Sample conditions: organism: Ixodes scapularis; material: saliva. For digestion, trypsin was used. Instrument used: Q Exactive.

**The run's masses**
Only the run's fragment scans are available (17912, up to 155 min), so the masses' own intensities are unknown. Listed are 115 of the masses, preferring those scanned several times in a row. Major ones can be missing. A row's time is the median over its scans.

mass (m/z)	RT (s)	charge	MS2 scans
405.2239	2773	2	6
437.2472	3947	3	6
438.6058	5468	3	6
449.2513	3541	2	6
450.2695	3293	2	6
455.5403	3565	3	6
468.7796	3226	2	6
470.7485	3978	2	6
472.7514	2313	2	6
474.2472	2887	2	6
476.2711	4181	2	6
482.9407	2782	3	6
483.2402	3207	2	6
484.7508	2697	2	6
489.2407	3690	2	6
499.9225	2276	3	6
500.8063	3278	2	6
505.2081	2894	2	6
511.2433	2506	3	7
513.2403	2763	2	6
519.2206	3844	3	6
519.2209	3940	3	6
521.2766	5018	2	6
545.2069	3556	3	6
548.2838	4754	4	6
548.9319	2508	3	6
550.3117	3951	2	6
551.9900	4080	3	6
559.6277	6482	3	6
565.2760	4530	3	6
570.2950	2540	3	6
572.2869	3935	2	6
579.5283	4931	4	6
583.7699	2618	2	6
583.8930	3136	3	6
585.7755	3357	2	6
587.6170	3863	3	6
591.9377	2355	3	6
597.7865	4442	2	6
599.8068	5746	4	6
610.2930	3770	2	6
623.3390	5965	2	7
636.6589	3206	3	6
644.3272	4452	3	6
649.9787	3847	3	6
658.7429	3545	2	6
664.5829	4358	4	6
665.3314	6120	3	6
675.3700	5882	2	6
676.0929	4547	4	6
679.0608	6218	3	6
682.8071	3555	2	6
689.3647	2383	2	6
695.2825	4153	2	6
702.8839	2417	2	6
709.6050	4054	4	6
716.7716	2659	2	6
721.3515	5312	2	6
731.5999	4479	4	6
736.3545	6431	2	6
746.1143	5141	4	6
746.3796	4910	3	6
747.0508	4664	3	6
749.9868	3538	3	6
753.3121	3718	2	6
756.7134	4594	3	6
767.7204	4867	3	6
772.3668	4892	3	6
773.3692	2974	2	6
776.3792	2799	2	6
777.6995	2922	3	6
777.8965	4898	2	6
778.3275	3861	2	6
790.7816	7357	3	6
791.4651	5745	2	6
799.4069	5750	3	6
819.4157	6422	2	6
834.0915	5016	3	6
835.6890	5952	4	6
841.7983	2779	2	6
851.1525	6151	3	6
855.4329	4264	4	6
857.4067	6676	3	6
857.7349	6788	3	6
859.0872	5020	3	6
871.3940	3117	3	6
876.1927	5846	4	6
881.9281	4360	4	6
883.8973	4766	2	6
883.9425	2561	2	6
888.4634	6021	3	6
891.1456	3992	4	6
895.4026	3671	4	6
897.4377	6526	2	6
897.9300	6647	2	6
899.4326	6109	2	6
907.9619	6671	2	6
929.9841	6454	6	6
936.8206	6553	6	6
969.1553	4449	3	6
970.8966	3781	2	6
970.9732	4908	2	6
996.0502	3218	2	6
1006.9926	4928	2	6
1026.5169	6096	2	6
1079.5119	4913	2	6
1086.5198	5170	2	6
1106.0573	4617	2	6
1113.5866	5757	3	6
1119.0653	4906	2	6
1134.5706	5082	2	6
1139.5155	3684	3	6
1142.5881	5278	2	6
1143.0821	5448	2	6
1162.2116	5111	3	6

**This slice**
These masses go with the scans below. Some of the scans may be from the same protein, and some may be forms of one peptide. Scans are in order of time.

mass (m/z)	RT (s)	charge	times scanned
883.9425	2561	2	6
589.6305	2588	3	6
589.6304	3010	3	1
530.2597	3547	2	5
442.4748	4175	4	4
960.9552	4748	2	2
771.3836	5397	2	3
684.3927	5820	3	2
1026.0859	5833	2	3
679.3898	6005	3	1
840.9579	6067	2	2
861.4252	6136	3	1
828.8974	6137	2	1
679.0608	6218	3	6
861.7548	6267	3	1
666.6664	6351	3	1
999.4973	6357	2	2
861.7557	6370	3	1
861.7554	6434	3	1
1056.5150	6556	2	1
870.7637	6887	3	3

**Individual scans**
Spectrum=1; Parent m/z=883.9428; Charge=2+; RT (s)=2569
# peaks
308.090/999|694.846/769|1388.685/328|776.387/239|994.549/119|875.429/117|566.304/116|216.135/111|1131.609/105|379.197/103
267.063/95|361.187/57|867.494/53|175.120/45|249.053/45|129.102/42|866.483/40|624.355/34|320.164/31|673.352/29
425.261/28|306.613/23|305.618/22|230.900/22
Proposed peptides:
  SKYPC[Carbamidomethyl]HQELAQHLR - 0.99
Ion assignments:
ion	m/z
y(11)^2	694.846
y(11)	1388.685
y(12)^2	776.387
y(8)	994.549
precursor-NH3^2	875.429
y(9)^2	566.304
b(2)	216.135
y(9)	1131.609
b(3)	379.197
b(3)-H2O	361.187
y(1)	175.120
y(7)	866.483
y(5)	624.355
y(3)	425.261

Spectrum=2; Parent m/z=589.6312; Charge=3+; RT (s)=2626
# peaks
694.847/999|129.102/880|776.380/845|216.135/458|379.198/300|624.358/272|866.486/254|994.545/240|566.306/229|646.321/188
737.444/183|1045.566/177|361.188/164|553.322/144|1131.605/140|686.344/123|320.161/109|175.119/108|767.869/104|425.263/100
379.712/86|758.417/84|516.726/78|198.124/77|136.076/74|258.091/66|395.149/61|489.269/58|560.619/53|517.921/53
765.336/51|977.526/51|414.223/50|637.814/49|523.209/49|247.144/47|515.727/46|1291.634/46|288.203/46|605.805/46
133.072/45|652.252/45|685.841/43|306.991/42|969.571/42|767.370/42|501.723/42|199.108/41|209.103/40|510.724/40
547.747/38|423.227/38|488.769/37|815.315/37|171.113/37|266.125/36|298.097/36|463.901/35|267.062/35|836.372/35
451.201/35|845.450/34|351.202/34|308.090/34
The same neutral mass as scan 1, at another charge. Recurring here: that scan's y(3), y(5), y(7), y(8), y(9), y(9)^2, y(11)^2 and y(12)^2.
Proposed peptides:
  SKYPC[Carbamidomethyl]HQELAQHLR - 0.99
Ion assignments:
ion	m/z
y(11)^2	694.847
y(12)^2	776.380
b(2)	216.135
b(3)	379.198
y(5)	624.358
y(7)	866.486
y(8)	994.545
y(9)^2	566.306
y(10)^2	646.321
y(6)	737.444
b(3)-H2O	361.188
y(4)	553.322
y(9)	1131.605
y(1)	175.119
y(12)-NH3^2	767.869
y(3)	425.263
b(2)-H2O	198.124
Imm-Y	136.076
int. PC[Carbamidomethyl]	258.091
int. PC[Carbamidomethyl]H	395.149
y(13)^3	560.619
y(12)^3	517.921
int. PC[Carbamidomethyl]HQEL	765.336
y(8)-NH3	977.526
y(10)-NH3^2	637.814
int. PC[Carbamidomethyl]HQ	523.209
b(8)^2	515.727
y(10)	1291.634
y(2)	288.203
int. PC[Carbamidomethyl]HQE	652.252
y(11)-H2O^2	685.841
y(12)-H2O^2	767.370
b(2)-NH3	199.108
y(8)-H2O^2	488.769
int. HQ	266.125
int. C[Carbamidomethyl]H	298.097
b(7)^2	451.201
a(3)	351.202

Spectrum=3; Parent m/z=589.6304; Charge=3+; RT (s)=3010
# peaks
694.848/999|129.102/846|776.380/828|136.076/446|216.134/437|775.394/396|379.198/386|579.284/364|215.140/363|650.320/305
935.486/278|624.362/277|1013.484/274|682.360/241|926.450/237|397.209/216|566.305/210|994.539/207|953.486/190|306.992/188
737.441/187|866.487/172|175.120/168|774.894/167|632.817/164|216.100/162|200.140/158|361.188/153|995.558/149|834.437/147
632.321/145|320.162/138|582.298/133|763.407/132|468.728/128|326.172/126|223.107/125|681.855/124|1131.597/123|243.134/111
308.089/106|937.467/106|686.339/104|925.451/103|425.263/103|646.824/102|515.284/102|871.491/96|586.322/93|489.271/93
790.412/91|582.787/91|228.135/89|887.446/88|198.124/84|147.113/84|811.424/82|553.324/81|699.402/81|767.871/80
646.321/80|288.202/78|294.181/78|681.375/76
Same neutral mass as scan 1, in a different charge state, but 7 min later. Shared peaks include scan 1's y(3), y(5), y(7), y(8), y(9), y(9)^2, y(11)^2 and y(12)^2.
Proposed peptides:
  SKYPC[Carbamidomethyl]HQELAQHLR - 0.99
Ion assignments:
ion	m/z
y(11)^2	694.848
y(12)^2	776.380
Imm-Y	136.076
b(2)	216.134
b(3)	379.198
int. EL-CO	215.140
y(5)	624.362
y(9)^2	566.305
y(8)	994.539
y(6)	737.441
y(7)	866.487
y(1)	175.120
b(3)-H2O	361.188
y(9)	1131.597
int. EL	243.134
y(11)-NH3^2	686.339
y(3)	425.263
y(10)^2 iso1	646.824
b(2)-H2O	198.124
y(4)	553.324
y(12)-NH3^2	767.871
y(10)^2	646.321
y(2)	288.202

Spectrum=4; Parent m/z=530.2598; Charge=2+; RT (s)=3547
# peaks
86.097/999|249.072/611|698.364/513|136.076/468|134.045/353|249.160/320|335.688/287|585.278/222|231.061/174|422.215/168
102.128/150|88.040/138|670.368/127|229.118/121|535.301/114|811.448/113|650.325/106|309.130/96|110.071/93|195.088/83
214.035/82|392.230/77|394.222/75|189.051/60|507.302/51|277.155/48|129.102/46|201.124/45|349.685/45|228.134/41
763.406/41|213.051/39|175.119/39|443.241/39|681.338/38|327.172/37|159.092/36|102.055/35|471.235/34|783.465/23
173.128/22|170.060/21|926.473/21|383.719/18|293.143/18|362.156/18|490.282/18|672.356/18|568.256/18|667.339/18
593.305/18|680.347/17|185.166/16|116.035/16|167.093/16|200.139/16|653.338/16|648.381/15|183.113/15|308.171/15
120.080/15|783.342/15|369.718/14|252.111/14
Proposed peptides:
  YIGHNIIDD - 0.99
Ion assignments:
ion	m/z
Imm-L/I	86.097
y(2)	249.072
b(6)	698.364
Imm-Y	136.076
y(1)	134.045
a(2)	249.160
b(5)	585.278
y(2)-H2O	231.061
int. IGHN	422.215
Imm-D	88.040
a(6)	670.368
int. ID	229.118
b(7)	811.448
int. GHN	309.130
Imm-H	110.071
int. GH	195.088
b(2)	277.155
int. ID-CO	201.124
b(6)^2	349.685
int. NI	228.134
a(4)	443.241
b(6)-NH3	681.338
b(4)	471.235
b(8)	926.473
b(5)^2	293.143
y(3)	362.156
b(5)-NH3	568.256
b(6)-H2O	680.347
y(1)-H2O	116.035
int. GH-CO	167.093
int. NI-CO	200.139
int. IGH	308.171
int. HN	252.111

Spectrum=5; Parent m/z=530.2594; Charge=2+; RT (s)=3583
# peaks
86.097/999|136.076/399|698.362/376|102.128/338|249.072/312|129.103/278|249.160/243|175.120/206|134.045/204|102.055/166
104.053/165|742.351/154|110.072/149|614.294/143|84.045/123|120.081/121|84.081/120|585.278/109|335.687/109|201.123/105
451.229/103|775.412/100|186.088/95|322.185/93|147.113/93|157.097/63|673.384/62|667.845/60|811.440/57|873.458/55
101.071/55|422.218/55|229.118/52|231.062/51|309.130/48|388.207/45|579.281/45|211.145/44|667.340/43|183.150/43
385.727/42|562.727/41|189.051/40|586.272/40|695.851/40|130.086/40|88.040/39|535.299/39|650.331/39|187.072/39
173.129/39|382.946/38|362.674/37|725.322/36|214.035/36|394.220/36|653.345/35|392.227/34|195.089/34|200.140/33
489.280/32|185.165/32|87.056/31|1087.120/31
Same precursor as scan 4. The peaks in common include scan 4's b(5), b(6), b(7), y(1) and y(2).
Proposed peptides:
  YIGHNIIDD - 0.95
Ion assignments:
ion	m/z
Imm-L/I	86.097
Imm-Y	136.076
b(6)	698.362
y(2)	249.072
a(2)	249.160
y(1)	134.045
Imm-H	110.072
b(5)	585.278
int. ID-CO	201.123
b(7)	811.440
int. ID	229.118
y(2)-H2O	231.062
int. GHN	309.130
Imm-D	88.040
int. GH	195.089
Imm-N	87.056

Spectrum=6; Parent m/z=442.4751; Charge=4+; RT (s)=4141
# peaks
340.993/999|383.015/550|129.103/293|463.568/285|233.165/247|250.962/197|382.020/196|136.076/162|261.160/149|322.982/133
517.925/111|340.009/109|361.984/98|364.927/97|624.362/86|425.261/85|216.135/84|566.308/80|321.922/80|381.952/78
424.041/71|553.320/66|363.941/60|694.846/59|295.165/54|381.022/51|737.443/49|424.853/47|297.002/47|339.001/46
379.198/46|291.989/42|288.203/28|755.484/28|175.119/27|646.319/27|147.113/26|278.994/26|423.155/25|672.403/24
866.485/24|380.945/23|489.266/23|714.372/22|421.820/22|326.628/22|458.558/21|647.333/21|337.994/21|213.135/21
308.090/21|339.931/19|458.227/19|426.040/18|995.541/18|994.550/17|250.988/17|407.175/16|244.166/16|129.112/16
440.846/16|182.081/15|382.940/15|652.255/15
Same neutral mass as scan 1, at another charge, but 26 min later. Recurring here: that scan's b(3), y(1), y(3), y(5), y(7), y(8), y(9)^2 and y(11)^2.
Proposed peptides:
  SKYPC[Carbamidomethyl]HQELAQHLR - 0.99
Ion assignments:
ion	m/z
y(11)^3	463.568
Imm-Y	136.076
y(12)^3	517.925
y(5)	624.362
y(3)	425.261
b(2)	216.135
y(9)^2	566.308
y(4)	553.320
y(11)^2	694.846
y(6)	737.443
b(3)	379.198
y(2)	288.203
y(1)	175.119
y(10)^2	646.319
y(7)	866.485
y(8)-NH3^2	489.266
y(3)^2	213.135
y(8)	994.550
int. PC[Carbamidomethyl]HQE	652.255

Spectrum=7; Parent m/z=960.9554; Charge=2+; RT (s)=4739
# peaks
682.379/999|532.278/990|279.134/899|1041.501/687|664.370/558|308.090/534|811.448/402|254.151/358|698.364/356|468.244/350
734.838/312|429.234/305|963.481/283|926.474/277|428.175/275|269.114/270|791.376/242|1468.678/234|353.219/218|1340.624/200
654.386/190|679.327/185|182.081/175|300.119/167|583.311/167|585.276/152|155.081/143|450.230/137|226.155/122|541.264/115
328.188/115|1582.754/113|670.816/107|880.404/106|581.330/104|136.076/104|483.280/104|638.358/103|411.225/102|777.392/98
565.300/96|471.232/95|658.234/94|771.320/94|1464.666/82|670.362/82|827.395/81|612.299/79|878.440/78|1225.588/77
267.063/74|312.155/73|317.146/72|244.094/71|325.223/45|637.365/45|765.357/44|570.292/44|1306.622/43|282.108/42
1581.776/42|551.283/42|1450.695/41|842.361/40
Compared with scan 4, this peptide measures about 861.39 Da heavier. The peaks in common include scan 4's b(4), b(5), b(6), b(7) and b(8).
Proposed peptides:
  YIGHNIIDDPSDQLASY - 0.99
Ion assignments:
ion	m/z
b(9)	1041.501
b(7)	811.448
b(6)	698.364
b(13)^2	734.838
b(8)	926.474
int. PSDQ	428.175
y(2)	269.114
b(14)^2	791.376
b(13)	1468.678
b(12)	1340.624
y(1)	182.081
int. DPS	300.119
b(5)	585.276
int. PSDQL	541.264
b(12)^2	670.816
y(8)	880.404
Imm-Y	136.076
b(4)	471.232
int. PSDQLA	612.299
b(11)	1225.588
int. DPS-H2O	282.108
b(14)	1581.776
y(13)	1450.695

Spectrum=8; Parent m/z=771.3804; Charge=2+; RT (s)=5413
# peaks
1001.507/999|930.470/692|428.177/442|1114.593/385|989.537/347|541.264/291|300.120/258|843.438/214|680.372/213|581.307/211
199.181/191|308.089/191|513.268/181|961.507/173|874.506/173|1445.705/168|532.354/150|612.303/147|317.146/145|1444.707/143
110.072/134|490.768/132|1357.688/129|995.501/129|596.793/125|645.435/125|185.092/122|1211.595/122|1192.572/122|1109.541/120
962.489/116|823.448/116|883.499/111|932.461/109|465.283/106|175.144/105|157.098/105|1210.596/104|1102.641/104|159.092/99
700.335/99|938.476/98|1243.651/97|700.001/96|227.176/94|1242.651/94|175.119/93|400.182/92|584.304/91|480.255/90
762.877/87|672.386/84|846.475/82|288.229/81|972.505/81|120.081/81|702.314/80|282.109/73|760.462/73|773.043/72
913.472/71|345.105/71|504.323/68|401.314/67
Proposed peptides:
  PSDQLASYVTSAFR - 0.90
Ion assignments:
ion	m/z
y(9)	1001.507
y(8)	930.470
b(4)	428.177
y(10)	1114.593
b(5)	541.264
b(3)	300.120
y(7)	843.438
y(6)	680.372
y(5)	581.307
a(5)	513.268
y(13) iso1	1445.705
b(6)	612.303
y(13)	1444.707
y(12)	1357.688
b(2)	185.092
a(2)	157.098
y(11) iso1	1243.651
y(11)	1242.651
y(1)	175.119
a(4)	400.182
a(6)	584.304
y(4)	480.255
precursor-NH3^2	762.877
Imm-F	120.081
b(3)-H2O	282.109

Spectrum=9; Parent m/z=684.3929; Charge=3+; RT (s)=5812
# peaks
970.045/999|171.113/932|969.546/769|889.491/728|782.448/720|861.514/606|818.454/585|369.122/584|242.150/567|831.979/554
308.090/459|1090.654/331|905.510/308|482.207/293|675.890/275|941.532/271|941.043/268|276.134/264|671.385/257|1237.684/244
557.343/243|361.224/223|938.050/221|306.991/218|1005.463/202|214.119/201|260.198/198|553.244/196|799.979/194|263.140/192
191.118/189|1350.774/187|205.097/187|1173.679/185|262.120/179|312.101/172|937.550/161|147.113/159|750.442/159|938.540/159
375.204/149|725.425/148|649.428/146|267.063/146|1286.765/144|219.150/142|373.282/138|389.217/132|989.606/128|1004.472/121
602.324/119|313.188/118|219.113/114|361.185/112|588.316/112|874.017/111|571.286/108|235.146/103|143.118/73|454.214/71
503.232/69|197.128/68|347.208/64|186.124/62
Proposed peptides:
  IGAFVNVLM[Oxidation]TKPDLYLLK - 0.99
Ion assignments:
ion	m/z
y(17)^2 iso1	970.045
b(2)	171.113
y(17)^2	969.546
y(13)^2	782.448
y(7)	861.514
b(3)	242.150
y(14)^2	831.979
y(9)	1090.654
y(15)^2	905.510
y(11)^2	675.890
int. GAF	276.134
y(10)	1237.684
a(4)	361.224
y(17)-CH4SO^2 iso1	938.050
int. VN	214.119
y(2)	260.198
y(14)-CH4SO^2	799.979
int. AF-CO	191.118
y(11)	1350.774
y(17)-CH4SO^2	937.550
y(1)	147.113
y(13)-CH4SO^2	750.442
int. GAFV	375.204
y(12)^2	725.425
y(5)	649.428
y(3)	373.282
b(4)	389.217
y(8)	989.606
int. PDLYL	602.324
int. VNV	313.188
int. AF	219.113
int. FVN	361.185
a(2)	143.118
int. VN-CO	186.124

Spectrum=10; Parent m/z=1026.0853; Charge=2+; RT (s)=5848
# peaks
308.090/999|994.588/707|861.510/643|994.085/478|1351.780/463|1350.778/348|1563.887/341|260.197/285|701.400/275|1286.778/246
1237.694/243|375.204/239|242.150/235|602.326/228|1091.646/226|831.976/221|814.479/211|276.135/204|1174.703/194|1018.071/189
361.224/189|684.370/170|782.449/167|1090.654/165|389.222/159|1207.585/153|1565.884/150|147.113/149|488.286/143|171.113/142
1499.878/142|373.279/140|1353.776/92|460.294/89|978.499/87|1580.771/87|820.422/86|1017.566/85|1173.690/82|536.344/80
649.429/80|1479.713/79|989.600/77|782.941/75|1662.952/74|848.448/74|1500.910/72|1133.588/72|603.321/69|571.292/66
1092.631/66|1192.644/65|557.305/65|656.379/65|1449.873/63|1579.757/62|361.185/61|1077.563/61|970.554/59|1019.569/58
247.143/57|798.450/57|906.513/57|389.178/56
The same neutral mass as scan 9, at another charge. The peaks in common include scan 9's y(5), y(7), y(8), y(9), y(10), y(11), y(13)^2 and y(14)^2.
Proposed peptides:
  IGAFVNVLM[Oxidation]TKPDLYLLK - 0.99
Ion assignments:
ion	m/z
precursor-CH4SO^2 iso1	994.588
y(7)	861.510
precursor-CH4SO^2	994.085
y(11) iso1	1351.780
y(11)	1350.778
y(13)	1563.887
y(2)	260.197
b(7)	701.400
y(11)-CH4SO	1286.778
y(10)	1237.694
int. GAFV	375.204
b(3)	242.150
b(6)	602.326
y(14)^2	831.976
b(8)	814.479
int. GAF	276.135
precursor-NH3^2 iso1	1018.071
a(4)	361.224
b(7)-NH3	684.370
y(13)^2	782.449
y(9)	1090.654
b(4)	389.222
y(1)	147.113
b(5)	488.286
b(2)	171.113
y(13)-CH4SO	1499.878
y(3)	373.279
a(5)	460.294
precursor-NH3^2	1017.566
y(10)-CH4SO	1173.690
y(4)	536.344
y(5)	649.429
y(8)	989.600
y(14)	1662.952
int. FVN	361.185
int. FV	247.143

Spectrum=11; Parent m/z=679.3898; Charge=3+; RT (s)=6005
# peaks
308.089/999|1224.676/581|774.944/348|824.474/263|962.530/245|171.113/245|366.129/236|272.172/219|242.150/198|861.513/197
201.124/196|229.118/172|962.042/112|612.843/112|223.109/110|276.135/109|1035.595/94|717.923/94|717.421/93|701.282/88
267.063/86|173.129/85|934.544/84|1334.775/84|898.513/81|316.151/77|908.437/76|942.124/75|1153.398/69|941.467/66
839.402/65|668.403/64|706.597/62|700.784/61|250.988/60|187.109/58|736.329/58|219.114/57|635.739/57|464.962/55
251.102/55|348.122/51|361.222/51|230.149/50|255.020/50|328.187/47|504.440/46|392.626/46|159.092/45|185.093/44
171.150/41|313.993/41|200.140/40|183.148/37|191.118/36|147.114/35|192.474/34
Compared with scan 10, the neutral mass is about 15.01 Da lighter. Recurring here: that scan's b(2), b(3), y(1) and y(7). Moved by the same mass, divided by the ion's charge: scan 10's y(13)^2 to 774.944, y(14)^2 to 824.474.
Proposed peptides:
  IGAFVN[Deamidated]VLMTKPDLYLLK - 0.95
Ion assignments:
ion	m/z
y(13)^2	774.944
y(14)^2	824.474
b(2)	171.113
b(3)	242.150
y(7)	861.513
y(17)^2	962.042
int. GAF	276.135
y(12)^2 iso1	717.923
y(12)^2	717.421
y(11)	1334.775
int. N[Deamidated]VL	328.187
y(1)	147.114

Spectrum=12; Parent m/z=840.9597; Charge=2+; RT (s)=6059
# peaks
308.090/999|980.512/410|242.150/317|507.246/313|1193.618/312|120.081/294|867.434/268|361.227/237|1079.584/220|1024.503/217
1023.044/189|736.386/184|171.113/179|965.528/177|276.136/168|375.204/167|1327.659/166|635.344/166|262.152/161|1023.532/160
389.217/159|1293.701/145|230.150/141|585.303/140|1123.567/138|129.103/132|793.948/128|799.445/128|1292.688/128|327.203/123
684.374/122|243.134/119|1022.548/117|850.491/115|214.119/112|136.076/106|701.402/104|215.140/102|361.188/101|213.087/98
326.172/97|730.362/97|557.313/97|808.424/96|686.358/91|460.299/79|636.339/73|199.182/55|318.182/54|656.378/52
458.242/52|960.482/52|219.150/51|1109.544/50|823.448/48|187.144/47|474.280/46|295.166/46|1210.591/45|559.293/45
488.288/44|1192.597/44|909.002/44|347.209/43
Against scan 10, this peptide measures about 370.25 Da lighter. Shared peaks include scan 10's b(2), b(3), b(4), b(5) and b(7). Shifted by that mass: that scan's y(10) to 867.434 (y(7) here), y(11) to 980.512 (y(8) here), y(13) to 1193.618 (y(10) here), y(14) to 1292.688 (y(11) here).
Proposed peptides:
  IGAFVNVLMTKPDLY - 0.99
Ion assignments:
ion	m/z
y(8)	980.512
b(3)	242.150
y(4)	507.246
y(10)	1193.618
Imm-F	120.081
y(7)	867.434
a(4)	361.227
y(9)	1079.584
y(6)	736.386
b(2)	171.113
int. GAF	276.136
int. GAFV	375.204
y(5)	635.344
b(4)	389.217
y(11) iso1	1293.701
b(6)-NH3	585.303
y(11)	1292.688
int. NVL	327.203
b(7)-NH3	684.374
Imm-Y	136.076
b(7)	701.402
int. FVN	361.188
int. PDL	326.172
int. AFV	318.182
int. NVLM	458.242
y(2)	295.166
b(5)	488.288

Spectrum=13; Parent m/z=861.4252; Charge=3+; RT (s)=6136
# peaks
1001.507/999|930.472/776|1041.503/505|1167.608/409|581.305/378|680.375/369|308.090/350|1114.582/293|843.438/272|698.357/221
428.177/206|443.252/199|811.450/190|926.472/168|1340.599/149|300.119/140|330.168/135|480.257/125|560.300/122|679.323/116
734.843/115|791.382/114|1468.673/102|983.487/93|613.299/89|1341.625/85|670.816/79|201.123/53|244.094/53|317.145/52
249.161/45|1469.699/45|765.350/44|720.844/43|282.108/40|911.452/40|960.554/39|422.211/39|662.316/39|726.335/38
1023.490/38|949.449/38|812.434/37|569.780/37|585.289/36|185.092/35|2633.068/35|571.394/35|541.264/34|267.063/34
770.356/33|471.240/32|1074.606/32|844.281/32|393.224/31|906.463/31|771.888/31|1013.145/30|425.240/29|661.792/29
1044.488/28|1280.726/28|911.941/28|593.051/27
Compared with scan 7, the neutral mass is about 661.36 Da heavier. Recurring here: scan 7's b(7), b(8), b(9), b(12), b(12)^2, b(13), b(13)^2 and b(14)^2. Shifted by that mass: that scan's y(1) to 843.438 (y(7) here), y(2) to 930.472 (y(8) here).
Proposed peptides:
  YIGHNIIDDPSDQLASYVTSAFR - 0.99
Ion assignments:
ion	m/z
y(9)	1001.507
y(8)	930.472
b(9)	1041.503
y(5)	581.305
y(6)	680.375
y(10)	1114.582
y(7)	843.438
b(6)	698.357
int. PSDQ	428.177
b(7)	811.450
b(8)	926.472
b(12)	1340.599
int. DPS	300.119
y(4)	480.257
b(13)^2	734.843
b(14)^2	791.382
b(13)	1468.673
y(9)-H2O	983.487
b(11)^2	613.299
b(12)^2	670.816
int. VT	201.123
int. DQ	244.094
a(2)	249.161
int. DPS-H2O	282.108
b(13)-NH3^2	726.335
b(9)-H2O	1023.490
b(10)^2	569.780
b(5)	585.289
int. PS	185.092
int. PSDQL	541.264
b(4)	471.240
y(3)	393.224

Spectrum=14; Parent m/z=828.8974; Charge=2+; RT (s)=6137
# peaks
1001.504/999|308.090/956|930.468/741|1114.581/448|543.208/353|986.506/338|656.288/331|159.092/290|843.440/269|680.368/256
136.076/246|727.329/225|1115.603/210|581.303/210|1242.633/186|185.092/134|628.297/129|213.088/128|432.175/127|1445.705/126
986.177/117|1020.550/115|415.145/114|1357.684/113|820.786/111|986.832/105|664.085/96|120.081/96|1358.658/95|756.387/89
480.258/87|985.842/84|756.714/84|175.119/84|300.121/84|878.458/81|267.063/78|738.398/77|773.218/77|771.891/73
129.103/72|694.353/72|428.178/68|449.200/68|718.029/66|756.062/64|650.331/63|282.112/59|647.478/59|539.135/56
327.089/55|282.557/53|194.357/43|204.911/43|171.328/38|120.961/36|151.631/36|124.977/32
Compared with scan 8, this peptide measures about 115.03 Da heavier. Shared peaks include scan 8's y(5), y(6), y(7), y(8), y(9), y(10), y(11) and y(12). Shifted by that mass: scan 8's b(2) to 300.121 (b(3) here), b(3) to 415.145 (b(4) here), b(4) to 543.208 (b(5) here), b(5) to 656.288 (b(6) here), b(6) to 727.329 (b(7) here).
Proposed peptides:
  DPSDQLASYVTSAFR - 0.99
Ion assignments:
ion	m/z
y(9)	1001.504
y(8)	930.468
y(10)	1114.581
b(5)	543.208
b(6)	656.288
y(7)	843.440
y(6)	680.368
Imm-Y	136.076
b(7)	727.329
y(5)	581.303
y(11)	1242.633
a(2)	185.092
a(6)	628.297
b(2)	213.088
b(4)	415.145
y(12)	1357.684
Imm-F	120.081
y(4)	480.258
y(1)	175.119
b(3)	300.121
int. PSDQ	428.178
b(3)-H2O	282.112

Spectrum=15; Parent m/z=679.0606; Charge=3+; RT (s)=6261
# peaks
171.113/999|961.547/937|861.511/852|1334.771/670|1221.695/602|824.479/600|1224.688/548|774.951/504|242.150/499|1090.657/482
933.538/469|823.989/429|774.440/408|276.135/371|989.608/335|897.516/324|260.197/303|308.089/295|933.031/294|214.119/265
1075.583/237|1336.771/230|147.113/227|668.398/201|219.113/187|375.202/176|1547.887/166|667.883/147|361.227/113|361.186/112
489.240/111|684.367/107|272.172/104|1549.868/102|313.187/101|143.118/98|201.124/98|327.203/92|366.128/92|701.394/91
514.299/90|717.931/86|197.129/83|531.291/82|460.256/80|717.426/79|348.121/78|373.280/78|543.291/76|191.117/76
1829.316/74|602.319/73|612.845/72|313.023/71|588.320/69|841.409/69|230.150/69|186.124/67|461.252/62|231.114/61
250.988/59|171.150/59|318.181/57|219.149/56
Compared with scan 11, the neutral mass is about 0.99 Da lighter. Shared peaks include scan 11's b(2), b(3), y(1), y(7), y(11) and y(12)^2. Shifted by that mass, divided by the ion's charge: that scan's y(13)^2 to 774.440, y(14)^2 to 823.989, y(17)^2 to 961.547.
Proposed peptides:
  IGAFVNVLMTKPDLYLLK - 0.99
Ion assignments:
ion	m/z
b(2)	171.113
y(17)^2	961.547
y(7)	861.511
y(11)	1334.771
y(10)	1221.695
b(3)	242.150
y(9)	1090.657
y(16)^2 iso1	933.538
y(14)^2	823.989
y(13)^2	774.440
int. GAF	276.135
y(8)	989.608
y(15)^2	897.516
y(2)	260.197
y(16)^2	933.031
int. VN	214.119
y(1)	147.113
int. AF	219.113
int. GAFV	375.202
y(13)	1547.887
y(11)^2	667.883
int. FVN	361.186
b(7)-NH3	684.367
int. VNV	313.187
a(2)	143.118
int. NVL	327.203
b(7)	701.394
y(12)^2 iso1	717.931
int. FVNV	460.256
y(12)^2	717.426
y(3)	373.280
int. AF-CO	191.117
b(6)	602.319
int. TK	230.150
int. VN-CO	186.124
int. AFV	318.181

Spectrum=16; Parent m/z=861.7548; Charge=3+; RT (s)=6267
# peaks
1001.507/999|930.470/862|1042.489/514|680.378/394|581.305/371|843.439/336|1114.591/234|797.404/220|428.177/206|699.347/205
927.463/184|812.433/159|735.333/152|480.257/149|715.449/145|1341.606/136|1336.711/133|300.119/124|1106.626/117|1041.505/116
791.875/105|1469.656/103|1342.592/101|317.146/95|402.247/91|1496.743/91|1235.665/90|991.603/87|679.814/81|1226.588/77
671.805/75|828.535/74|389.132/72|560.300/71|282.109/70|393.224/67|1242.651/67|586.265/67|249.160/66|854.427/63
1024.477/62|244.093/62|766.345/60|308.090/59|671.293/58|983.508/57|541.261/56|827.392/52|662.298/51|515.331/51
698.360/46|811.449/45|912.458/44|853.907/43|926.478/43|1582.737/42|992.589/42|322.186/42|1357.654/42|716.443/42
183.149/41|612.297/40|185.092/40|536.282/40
Against scan 13, the neutral mass is about 0.99 Da heavier. Recurring here: that scan's y(3), y(4), y(5), y(6), y(7), y(8), y(9) and y(10). Shifted by that mass: scan 13's b(5) to 586.265, b(6) to 699.347, b(7) to 812.433, b(8) to 927.463, b(9) to 1042.489.
Proposed peptides:
  YIGHN[Deamidated]IIDDPSDQLASYVTSAFR - 0.90
Ion assignments:
ion	m/z
y(9)	1001.507
y(8)	930.470
b(9)	1042.489
y(6)	680.378
y(5)	581.305
y(7)	843.439
y(10)	1114.591
int. PSDQ	428.177
b(6)	699.347
b(8)	927.463
b(7)	812.433
b(13)^2	735.333
y(4)	480.257
b(12)	1341.606
int. DPS	300.119
b(14)^2	791.875
b(13)	1469.656
int. DPS-H2O	282.109
y(3)	393.224
y(11)	1242.651
b(5)	586.265
a(2)	249.160
b(9)-H2O	1024.477
int. DQ	244.093
int. PSDQL	541.261
b(15)^2	827.392
b(12)-H2O^2	662.298
y(8)-H2O	912.458
b(14)	1582.737
y(2)	322.186
int. PSDQLA	612.297
int. PS	185.092

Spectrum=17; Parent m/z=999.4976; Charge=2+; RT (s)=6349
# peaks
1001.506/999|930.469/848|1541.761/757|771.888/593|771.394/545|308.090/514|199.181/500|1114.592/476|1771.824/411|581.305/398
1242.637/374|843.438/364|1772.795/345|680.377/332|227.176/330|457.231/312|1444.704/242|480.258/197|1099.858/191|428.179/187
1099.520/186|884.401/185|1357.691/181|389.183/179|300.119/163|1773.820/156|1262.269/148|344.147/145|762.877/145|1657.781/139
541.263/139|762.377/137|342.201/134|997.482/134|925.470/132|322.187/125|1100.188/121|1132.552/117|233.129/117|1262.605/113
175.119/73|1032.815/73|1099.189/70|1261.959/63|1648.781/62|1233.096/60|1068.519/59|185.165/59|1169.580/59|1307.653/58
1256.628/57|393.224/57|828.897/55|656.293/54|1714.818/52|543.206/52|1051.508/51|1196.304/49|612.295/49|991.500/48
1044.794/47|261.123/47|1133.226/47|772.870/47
Relative to scan 14, the neutral mass is about 341.20 Da heavier. Recurring here: that scan's y(5), y(6), y(7), y(8), y(9), y(10), y(11) and y(12). Shifted by that mass: that scan's b(5) to 884.401 (b(8) here), b(6) to 997.482 (b(9) here), b(7) to 1068.519 (b(10) here).
Proposed peptides:
  IIDDPSDQLASYVTSAFR - 0.99
Ion assignments:
ion	m/z
y(9)	1001.506
y(8)	930.469
y(14)	1541.761
y(14)^2	771.394
a(2)	199.181
y(10)	1114.592
y(16)	1771.824
y(5)	581.305
y(11)	1242.637
y(7)	843.438
y(6)	680.377
b(2)	227.176
b(4)	457.231
y(13)	1444.704
y(4)	480.258
int. PSDQ	428.179
b(8)	884.401
y(12)	1357.691
int. DPS	300.119
int. IDD	344.147
y(14)-NH3^2	762.877
int. PSDQL	541.263
y(14)-H2O^2	762.377
b(3)	342.201
b(9)	997.482
y(2)	322.187
y(1)	175.119
b(10)	1068.519
y(3)	393.224
y(15)^2	828.897
b(10)-NH3	1051.508
int. PSDQLA	612.295

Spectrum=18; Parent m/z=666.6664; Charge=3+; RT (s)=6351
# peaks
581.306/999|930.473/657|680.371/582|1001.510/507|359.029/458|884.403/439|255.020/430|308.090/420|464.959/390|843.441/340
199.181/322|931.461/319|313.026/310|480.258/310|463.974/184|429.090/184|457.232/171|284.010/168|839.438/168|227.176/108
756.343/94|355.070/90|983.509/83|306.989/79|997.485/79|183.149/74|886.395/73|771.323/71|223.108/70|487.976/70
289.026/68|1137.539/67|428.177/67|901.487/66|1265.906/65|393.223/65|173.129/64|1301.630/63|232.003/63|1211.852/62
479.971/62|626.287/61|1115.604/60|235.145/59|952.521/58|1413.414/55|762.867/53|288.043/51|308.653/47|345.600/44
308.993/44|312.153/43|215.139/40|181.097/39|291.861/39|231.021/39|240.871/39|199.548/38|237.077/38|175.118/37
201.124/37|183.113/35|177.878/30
Same neutral mass as scan 17, at another charge and at about the same time. Recurring here: that scan's y(1), y(3), y(4), y(5), y(6), y(7), y(8) and y(9).
Proposed peptides:
  IIDDPSDQLASYVTSAFR - 0.99
Ion assignments:
ion	m/z
y(5)	581.306
y(8)	930.473
y(6)	680.371
y(9)	1001.510
b(8)	884.403
y(7)	843.441
a(2)	199.181
y(4)	480.258
b(4)	457.232
b(2)	227.176
b(7)	756.343
y(9)-H2O	983.509
b(9)	997.485
b(11)-H2O	1137.539
int. PSDQ	428.177
y(3)	393.223
int. VT-CO	173.129
y(14)-NH3^2	762.867
y(1)	175.118
int. VT	201.124
int. VT-H2O	183.113

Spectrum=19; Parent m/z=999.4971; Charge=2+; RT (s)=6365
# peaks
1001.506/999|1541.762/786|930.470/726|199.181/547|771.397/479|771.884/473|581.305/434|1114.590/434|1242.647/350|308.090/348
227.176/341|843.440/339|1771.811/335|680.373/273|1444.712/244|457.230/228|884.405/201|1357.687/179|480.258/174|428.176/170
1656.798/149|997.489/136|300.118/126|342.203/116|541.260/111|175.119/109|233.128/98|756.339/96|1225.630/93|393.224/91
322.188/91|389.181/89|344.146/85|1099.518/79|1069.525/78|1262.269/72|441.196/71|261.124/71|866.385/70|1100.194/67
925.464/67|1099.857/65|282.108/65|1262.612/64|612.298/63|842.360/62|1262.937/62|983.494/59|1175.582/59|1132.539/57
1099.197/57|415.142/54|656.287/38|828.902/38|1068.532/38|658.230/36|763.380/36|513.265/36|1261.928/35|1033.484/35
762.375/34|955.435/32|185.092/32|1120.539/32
The same precursor as scan 17 and at about the same time. Shared peaks include scan 17's y(9), y(10), y(11), y(12), y(13), y(14), y(15)^2 and y(16).
Proposed peptides:
  IIDDPSDQLASYVTSAFR - 0.99
Ion assignments:
ion	m/z
y(9)	1001.506
y(14)	1541.762
y(8)	930.470
a(2)	199.181
y(5)	581.305
y(10)	1114.590
y(11)	1242.647
b(2)	227.176
y(7)	843.440
y(16)	1771.811
y(6)	680.373
y(13)	1444.712
b(4)	457.230
b(8)	884.405
y(12)	1357.687
y(4)	480.258
int. PSDQ	428.176
y(15)	1656.798
b(9)	997.489
int. DPS	300.118
b(3)	342.203
int. PSDQL	541.260
y(1)	175.119
b(7)	756.339
y(11)-NH3	1225.630
y(3)	393.224
y(2)	322.188
int. IDD	344.146
int. IDDP	441.196
b(8)-H2O	866.385
int. DPS-H2O	282.108
int. PSDQLA	612.298
y(9)-H2O	983.494
y(15)^2	828.902
b(10)	1068.532
y(14)-H2O^2	762.375
int. PS	185.092

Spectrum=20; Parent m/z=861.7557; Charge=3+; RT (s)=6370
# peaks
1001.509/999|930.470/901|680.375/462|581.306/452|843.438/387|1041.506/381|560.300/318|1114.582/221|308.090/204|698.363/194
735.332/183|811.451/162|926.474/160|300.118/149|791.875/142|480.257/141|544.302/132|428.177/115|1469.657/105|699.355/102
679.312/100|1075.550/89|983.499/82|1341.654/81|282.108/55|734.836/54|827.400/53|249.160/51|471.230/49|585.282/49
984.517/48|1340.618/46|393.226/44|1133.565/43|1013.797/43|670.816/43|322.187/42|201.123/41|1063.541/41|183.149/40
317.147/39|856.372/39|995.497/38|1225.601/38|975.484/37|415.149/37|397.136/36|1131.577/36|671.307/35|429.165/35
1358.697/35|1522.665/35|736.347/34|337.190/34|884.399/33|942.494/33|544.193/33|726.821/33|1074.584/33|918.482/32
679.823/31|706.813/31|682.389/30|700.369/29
The same precursor as scan 16, but 2 min later. A modification may sit on another residue here, which would move the fragments between the two sites. Recurring here: scan 16's y(3), y(4), y(5), y(6), y(7), y(8), y(9) and y(10).
Proposed peptides:
  YIGHNIIDDPSDQ[Deamidated]LASYVTSAFR - 0.95
Ion assignments:
ion	m/z
y(9)	1001.509
y(8)	930.470
y(6)	680.375
y(5)	581.306
y(7)	843.438
b(9)	1041.506
y(10)	1114.582
b(6)	698.363
b(13)^2	735.332
b(7)	811.451
b(8)	926.474
int. DPS	300.118
b(14)^2	791.875
y(4)	480.257
b(13)	1469.657
y(9)-H2O	983.499
int. DPS-H2O	282.108
b(15)^2	827.400
a(2)	249.160
b(4)	471.230
b(5)	585.282
b(12)	1340.618
y(3)	393.226
b(12)^2	670.816
y(2)	322.187
int. VT	201.123
b(11)	1225.601
int. DDPS	415.149
int. PSDQ[Deamidated]	429.165
b(13)-NH3^2	726.821

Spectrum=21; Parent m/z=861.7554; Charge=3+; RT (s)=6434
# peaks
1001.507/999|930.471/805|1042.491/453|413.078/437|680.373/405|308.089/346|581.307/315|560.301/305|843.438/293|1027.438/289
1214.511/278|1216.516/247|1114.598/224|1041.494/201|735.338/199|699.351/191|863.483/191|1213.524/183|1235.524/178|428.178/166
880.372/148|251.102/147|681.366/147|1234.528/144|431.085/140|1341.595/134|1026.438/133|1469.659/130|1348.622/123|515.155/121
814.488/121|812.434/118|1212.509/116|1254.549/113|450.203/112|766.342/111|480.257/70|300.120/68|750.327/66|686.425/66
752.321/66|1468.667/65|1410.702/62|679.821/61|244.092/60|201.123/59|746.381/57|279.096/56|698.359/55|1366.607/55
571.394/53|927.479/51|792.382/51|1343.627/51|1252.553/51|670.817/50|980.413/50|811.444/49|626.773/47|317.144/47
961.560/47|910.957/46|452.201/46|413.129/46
Same precursor as scan 20. A modification may sit on another residue here, which would move the fragments between the two sites. Shared peaks include that scan's b(13)^2, y(4), y(5), y(6), y(7), y(8), y(9) and y(10).
Proposed peptides:
  YIGHN[Deamidated]IIDDPSDQLASYVTSAFR - 0.90
Ion assignments:
ion	m/z
y(9)	1001.507
y(8)	930.471
b(9)	1042.491
y(6)	680.373
y(5)	581.307
y(7)	843.438
y(10)	1114.598
b(13)^2	735.338
b(6)	699.351
int. PSDQ	428.178
int. SY	251.102
b(12)	1341.595
b(13)	1469.659
b(7)	812.434
y(4)	480.257
int. DPS	300.120
int. DQ	244.092
int. VT	201.123

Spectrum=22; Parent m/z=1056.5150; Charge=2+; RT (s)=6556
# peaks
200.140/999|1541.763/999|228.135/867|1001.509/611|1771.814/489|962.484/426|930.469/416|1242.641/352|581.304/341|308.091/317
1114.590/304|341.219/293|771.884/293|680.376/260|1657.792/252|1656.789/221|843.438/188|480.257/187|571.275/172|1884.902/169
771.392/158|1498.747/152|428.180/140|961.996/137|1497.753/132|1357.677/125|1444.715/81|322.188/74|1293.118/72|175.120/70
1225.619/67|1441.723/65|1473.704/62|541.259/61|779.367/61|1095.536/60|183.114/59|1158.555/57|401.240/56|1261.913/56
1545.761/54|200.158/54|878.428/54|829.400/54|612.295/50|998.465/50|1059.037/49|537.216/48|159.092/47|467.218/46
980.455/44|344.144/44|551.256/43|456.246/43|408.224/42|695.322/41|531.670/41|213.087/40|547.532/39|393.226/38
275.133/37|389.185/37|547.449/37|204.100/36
Compared with scan 17, this peptide measures about 114.03 Da heavier. Recurring here: scan 17's y(9), y(10), y(11), y(12), y(13), y(14), y(14)^2 and y(16). Shifted by that mass: that scan's b(2) to 341.219 (b(3) here), b(3) to 456.246 (b(4) here), b(4) to 571.275 (b(5) here).
Proposed peptides:
  NIIDDPSDQLASYVTSAFR - 0.99
Ion assignments:
ion	m/z
a(2)	200.140
y(14)	1541.763
b(2)	228.135
y(9)	1001.509
y(16)	1771.814
y(8)	930.469
y(11)	1242.641
y(5)	581.304
y(10)	1114.590
b(3)	341.219
y(6)	680.376
y(15) iso1	1657.792
y(15)	1656.789
y(7)	843.438
y(4)	480.257
b(5)	571.275
y(17)	1884.902
y(14)^2	771.392
int. PSDQ	428.180
y(12)	1357.677
y(13)	1444.715
y(2)	322.188
y(1)	175.120
y(11)-NH3	1225.619
int. PSDQL	541.259
int. IDD	344.144
b(4)	456.246
int. DP	213.087
y(3)	393.226

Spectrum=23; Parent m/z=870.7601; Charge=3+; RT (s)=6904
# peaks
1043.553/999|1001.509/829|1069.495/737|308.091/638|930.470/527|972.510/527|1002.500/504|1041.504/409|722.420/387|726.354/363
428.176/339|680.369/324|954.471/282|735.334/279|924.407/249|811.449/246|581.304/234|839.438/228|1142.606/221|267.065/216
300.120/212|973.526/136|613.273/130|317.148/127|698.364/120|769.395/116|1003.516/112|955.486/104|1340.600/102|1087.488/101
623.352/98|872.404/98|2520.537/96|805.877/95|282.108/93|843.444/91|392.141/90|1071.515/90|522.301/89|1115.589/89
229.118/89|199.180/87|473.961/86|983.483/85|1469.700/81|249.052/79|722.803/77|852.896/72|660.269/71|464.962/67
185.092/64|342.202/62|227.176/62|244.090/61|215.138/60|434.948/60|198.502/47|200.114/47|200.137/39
Proposed peptides:
  [Formyl]-YIGHNIIDDPSDQLASYVTSAFR - 0.25
  other - 0.75
Ion assignments:
ion	m/z
y(9)	1001.509
b(9)	1069.495
y(8)	930.470
a(9)	1041.504
b(6)	726.354
int. PSDQ	428.176
y(6)	680.369
b(8)	954.471
a(7)	811.449
y(5)	581.304
b(7)	839.438
int. DPS	300.120
b(5)	613.273
a(6)	698.364
int. DPS-H2O	282.108
y(7)	843.444
y(9)-H2O	983.483
int. IID	342.202

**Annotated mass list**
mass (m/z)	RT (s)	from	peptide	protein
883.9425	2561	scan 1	SKYPC[Carbamidomethyl]HQELAQHLR	Putative vitellogenin-2 (A0A4D5RG15)
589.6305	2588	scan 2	SKYPC[Carbamidomethyl]HQELAQHLR	Putative vitellogenin-2 (A0A4D5RG15)
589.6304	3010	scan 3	SKYPC[Carbamidomethyl]HQELAQHLR	Putative vitellogenin-2 (A0A4D5RG15)
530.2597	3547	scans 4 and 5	YIGHNIIDD	Putative vitellogenin-2 (A0A4D5RG15)
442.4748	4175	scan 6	SKYPC[Carbamidomethyl]HQELAQHLR	Putative vitellogenin-2 (A0A4D5RG15)
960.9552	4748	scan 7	YIGHNIIDDPSDQLASY	Putative vitellogenin-2 (A0A4D5RG15)
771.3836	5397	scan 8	PSDQLASYVTSAFR	Putative vitellogenin-2 (A0A4D5RG15)
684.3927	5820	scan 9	IGAFVNVLM[Oxidation]TKPDLYLLK	Putative vitellogenin-2 (A0A4D5RG15)
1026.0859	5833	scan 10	IGAFVNVLM[Oxidation]TKPDLYLLK	Putative vitellogenin-2 (A0A4D5RG15)
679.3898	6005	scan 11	IGAFVN[Deamidated]VLMTKPDLYLLK	Putative vitellogenin-2 (A0A4D5RG15)
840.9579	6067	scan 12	IGAFVNVLMTKPDLY	Putative vitellogenin-2 (A0A4D5RG15)
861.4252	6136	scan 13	YIGHNIIDDPSDQLASYVTSAFR	Putative vitellogenin-2 (A0A4D5RG15)
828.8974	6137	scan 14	DPSDQLASYVTSAFR	Putative vitellogenin-2 (A0A4D5RG15)
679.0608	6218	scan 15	IGAFVNVLMTKPDLYLLK	Putative vitellogenin-2 (A0A4D5RG15)
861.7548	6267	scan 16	YIGHN[Deamidated]IIDDPSDQLASYVTSAFR	Putative vitellogenin-2 (A0A4D5RG15)
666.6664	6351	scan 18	IIDDPSDQLASYVTSAFR	Putative vitellogenin-2 (A0A4D5RG15)
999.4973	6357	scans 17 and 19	IIDDPSDQLASYVTSAFR	Putative vitellogenin-2 (A0A4D5RG15)
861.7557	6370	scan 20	YIGHNIIDDPSDQ[Deamidated]LASYVTSAFR	Putative vitellogenin-2 (A0A4D5RG15)
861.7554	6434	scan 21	YIGHN[Deamidated]IIDDPSDQLASYVTSAFR	Putative vitellogenin-2 (A0A4D5RG15)
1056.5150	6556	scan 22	NIIDDPSDQLASYVTSAFR	Putative vitellogenin-2 (A0A4D5RG15)
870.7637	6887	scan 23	[Formyl]-YIGHNIIDDPSDQLASYVTSAFR (only a guess)	Putative vitellogenin-2 (A0A4D5RG15), if the peptide is right

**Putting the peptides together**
- Scans 1, 2, 3, 4, 5, 6, 7, 8, 9, 10, 11, 12, 13, 14, 15, 16, 17, 18, 19, 20, 21 and 22: 10 peptides of Putative vitellogenin-2 (A0A4D5RG15). These scans cover residues 579-619 and 624-637 of its 1537 residues. Scan 23 may belong here too.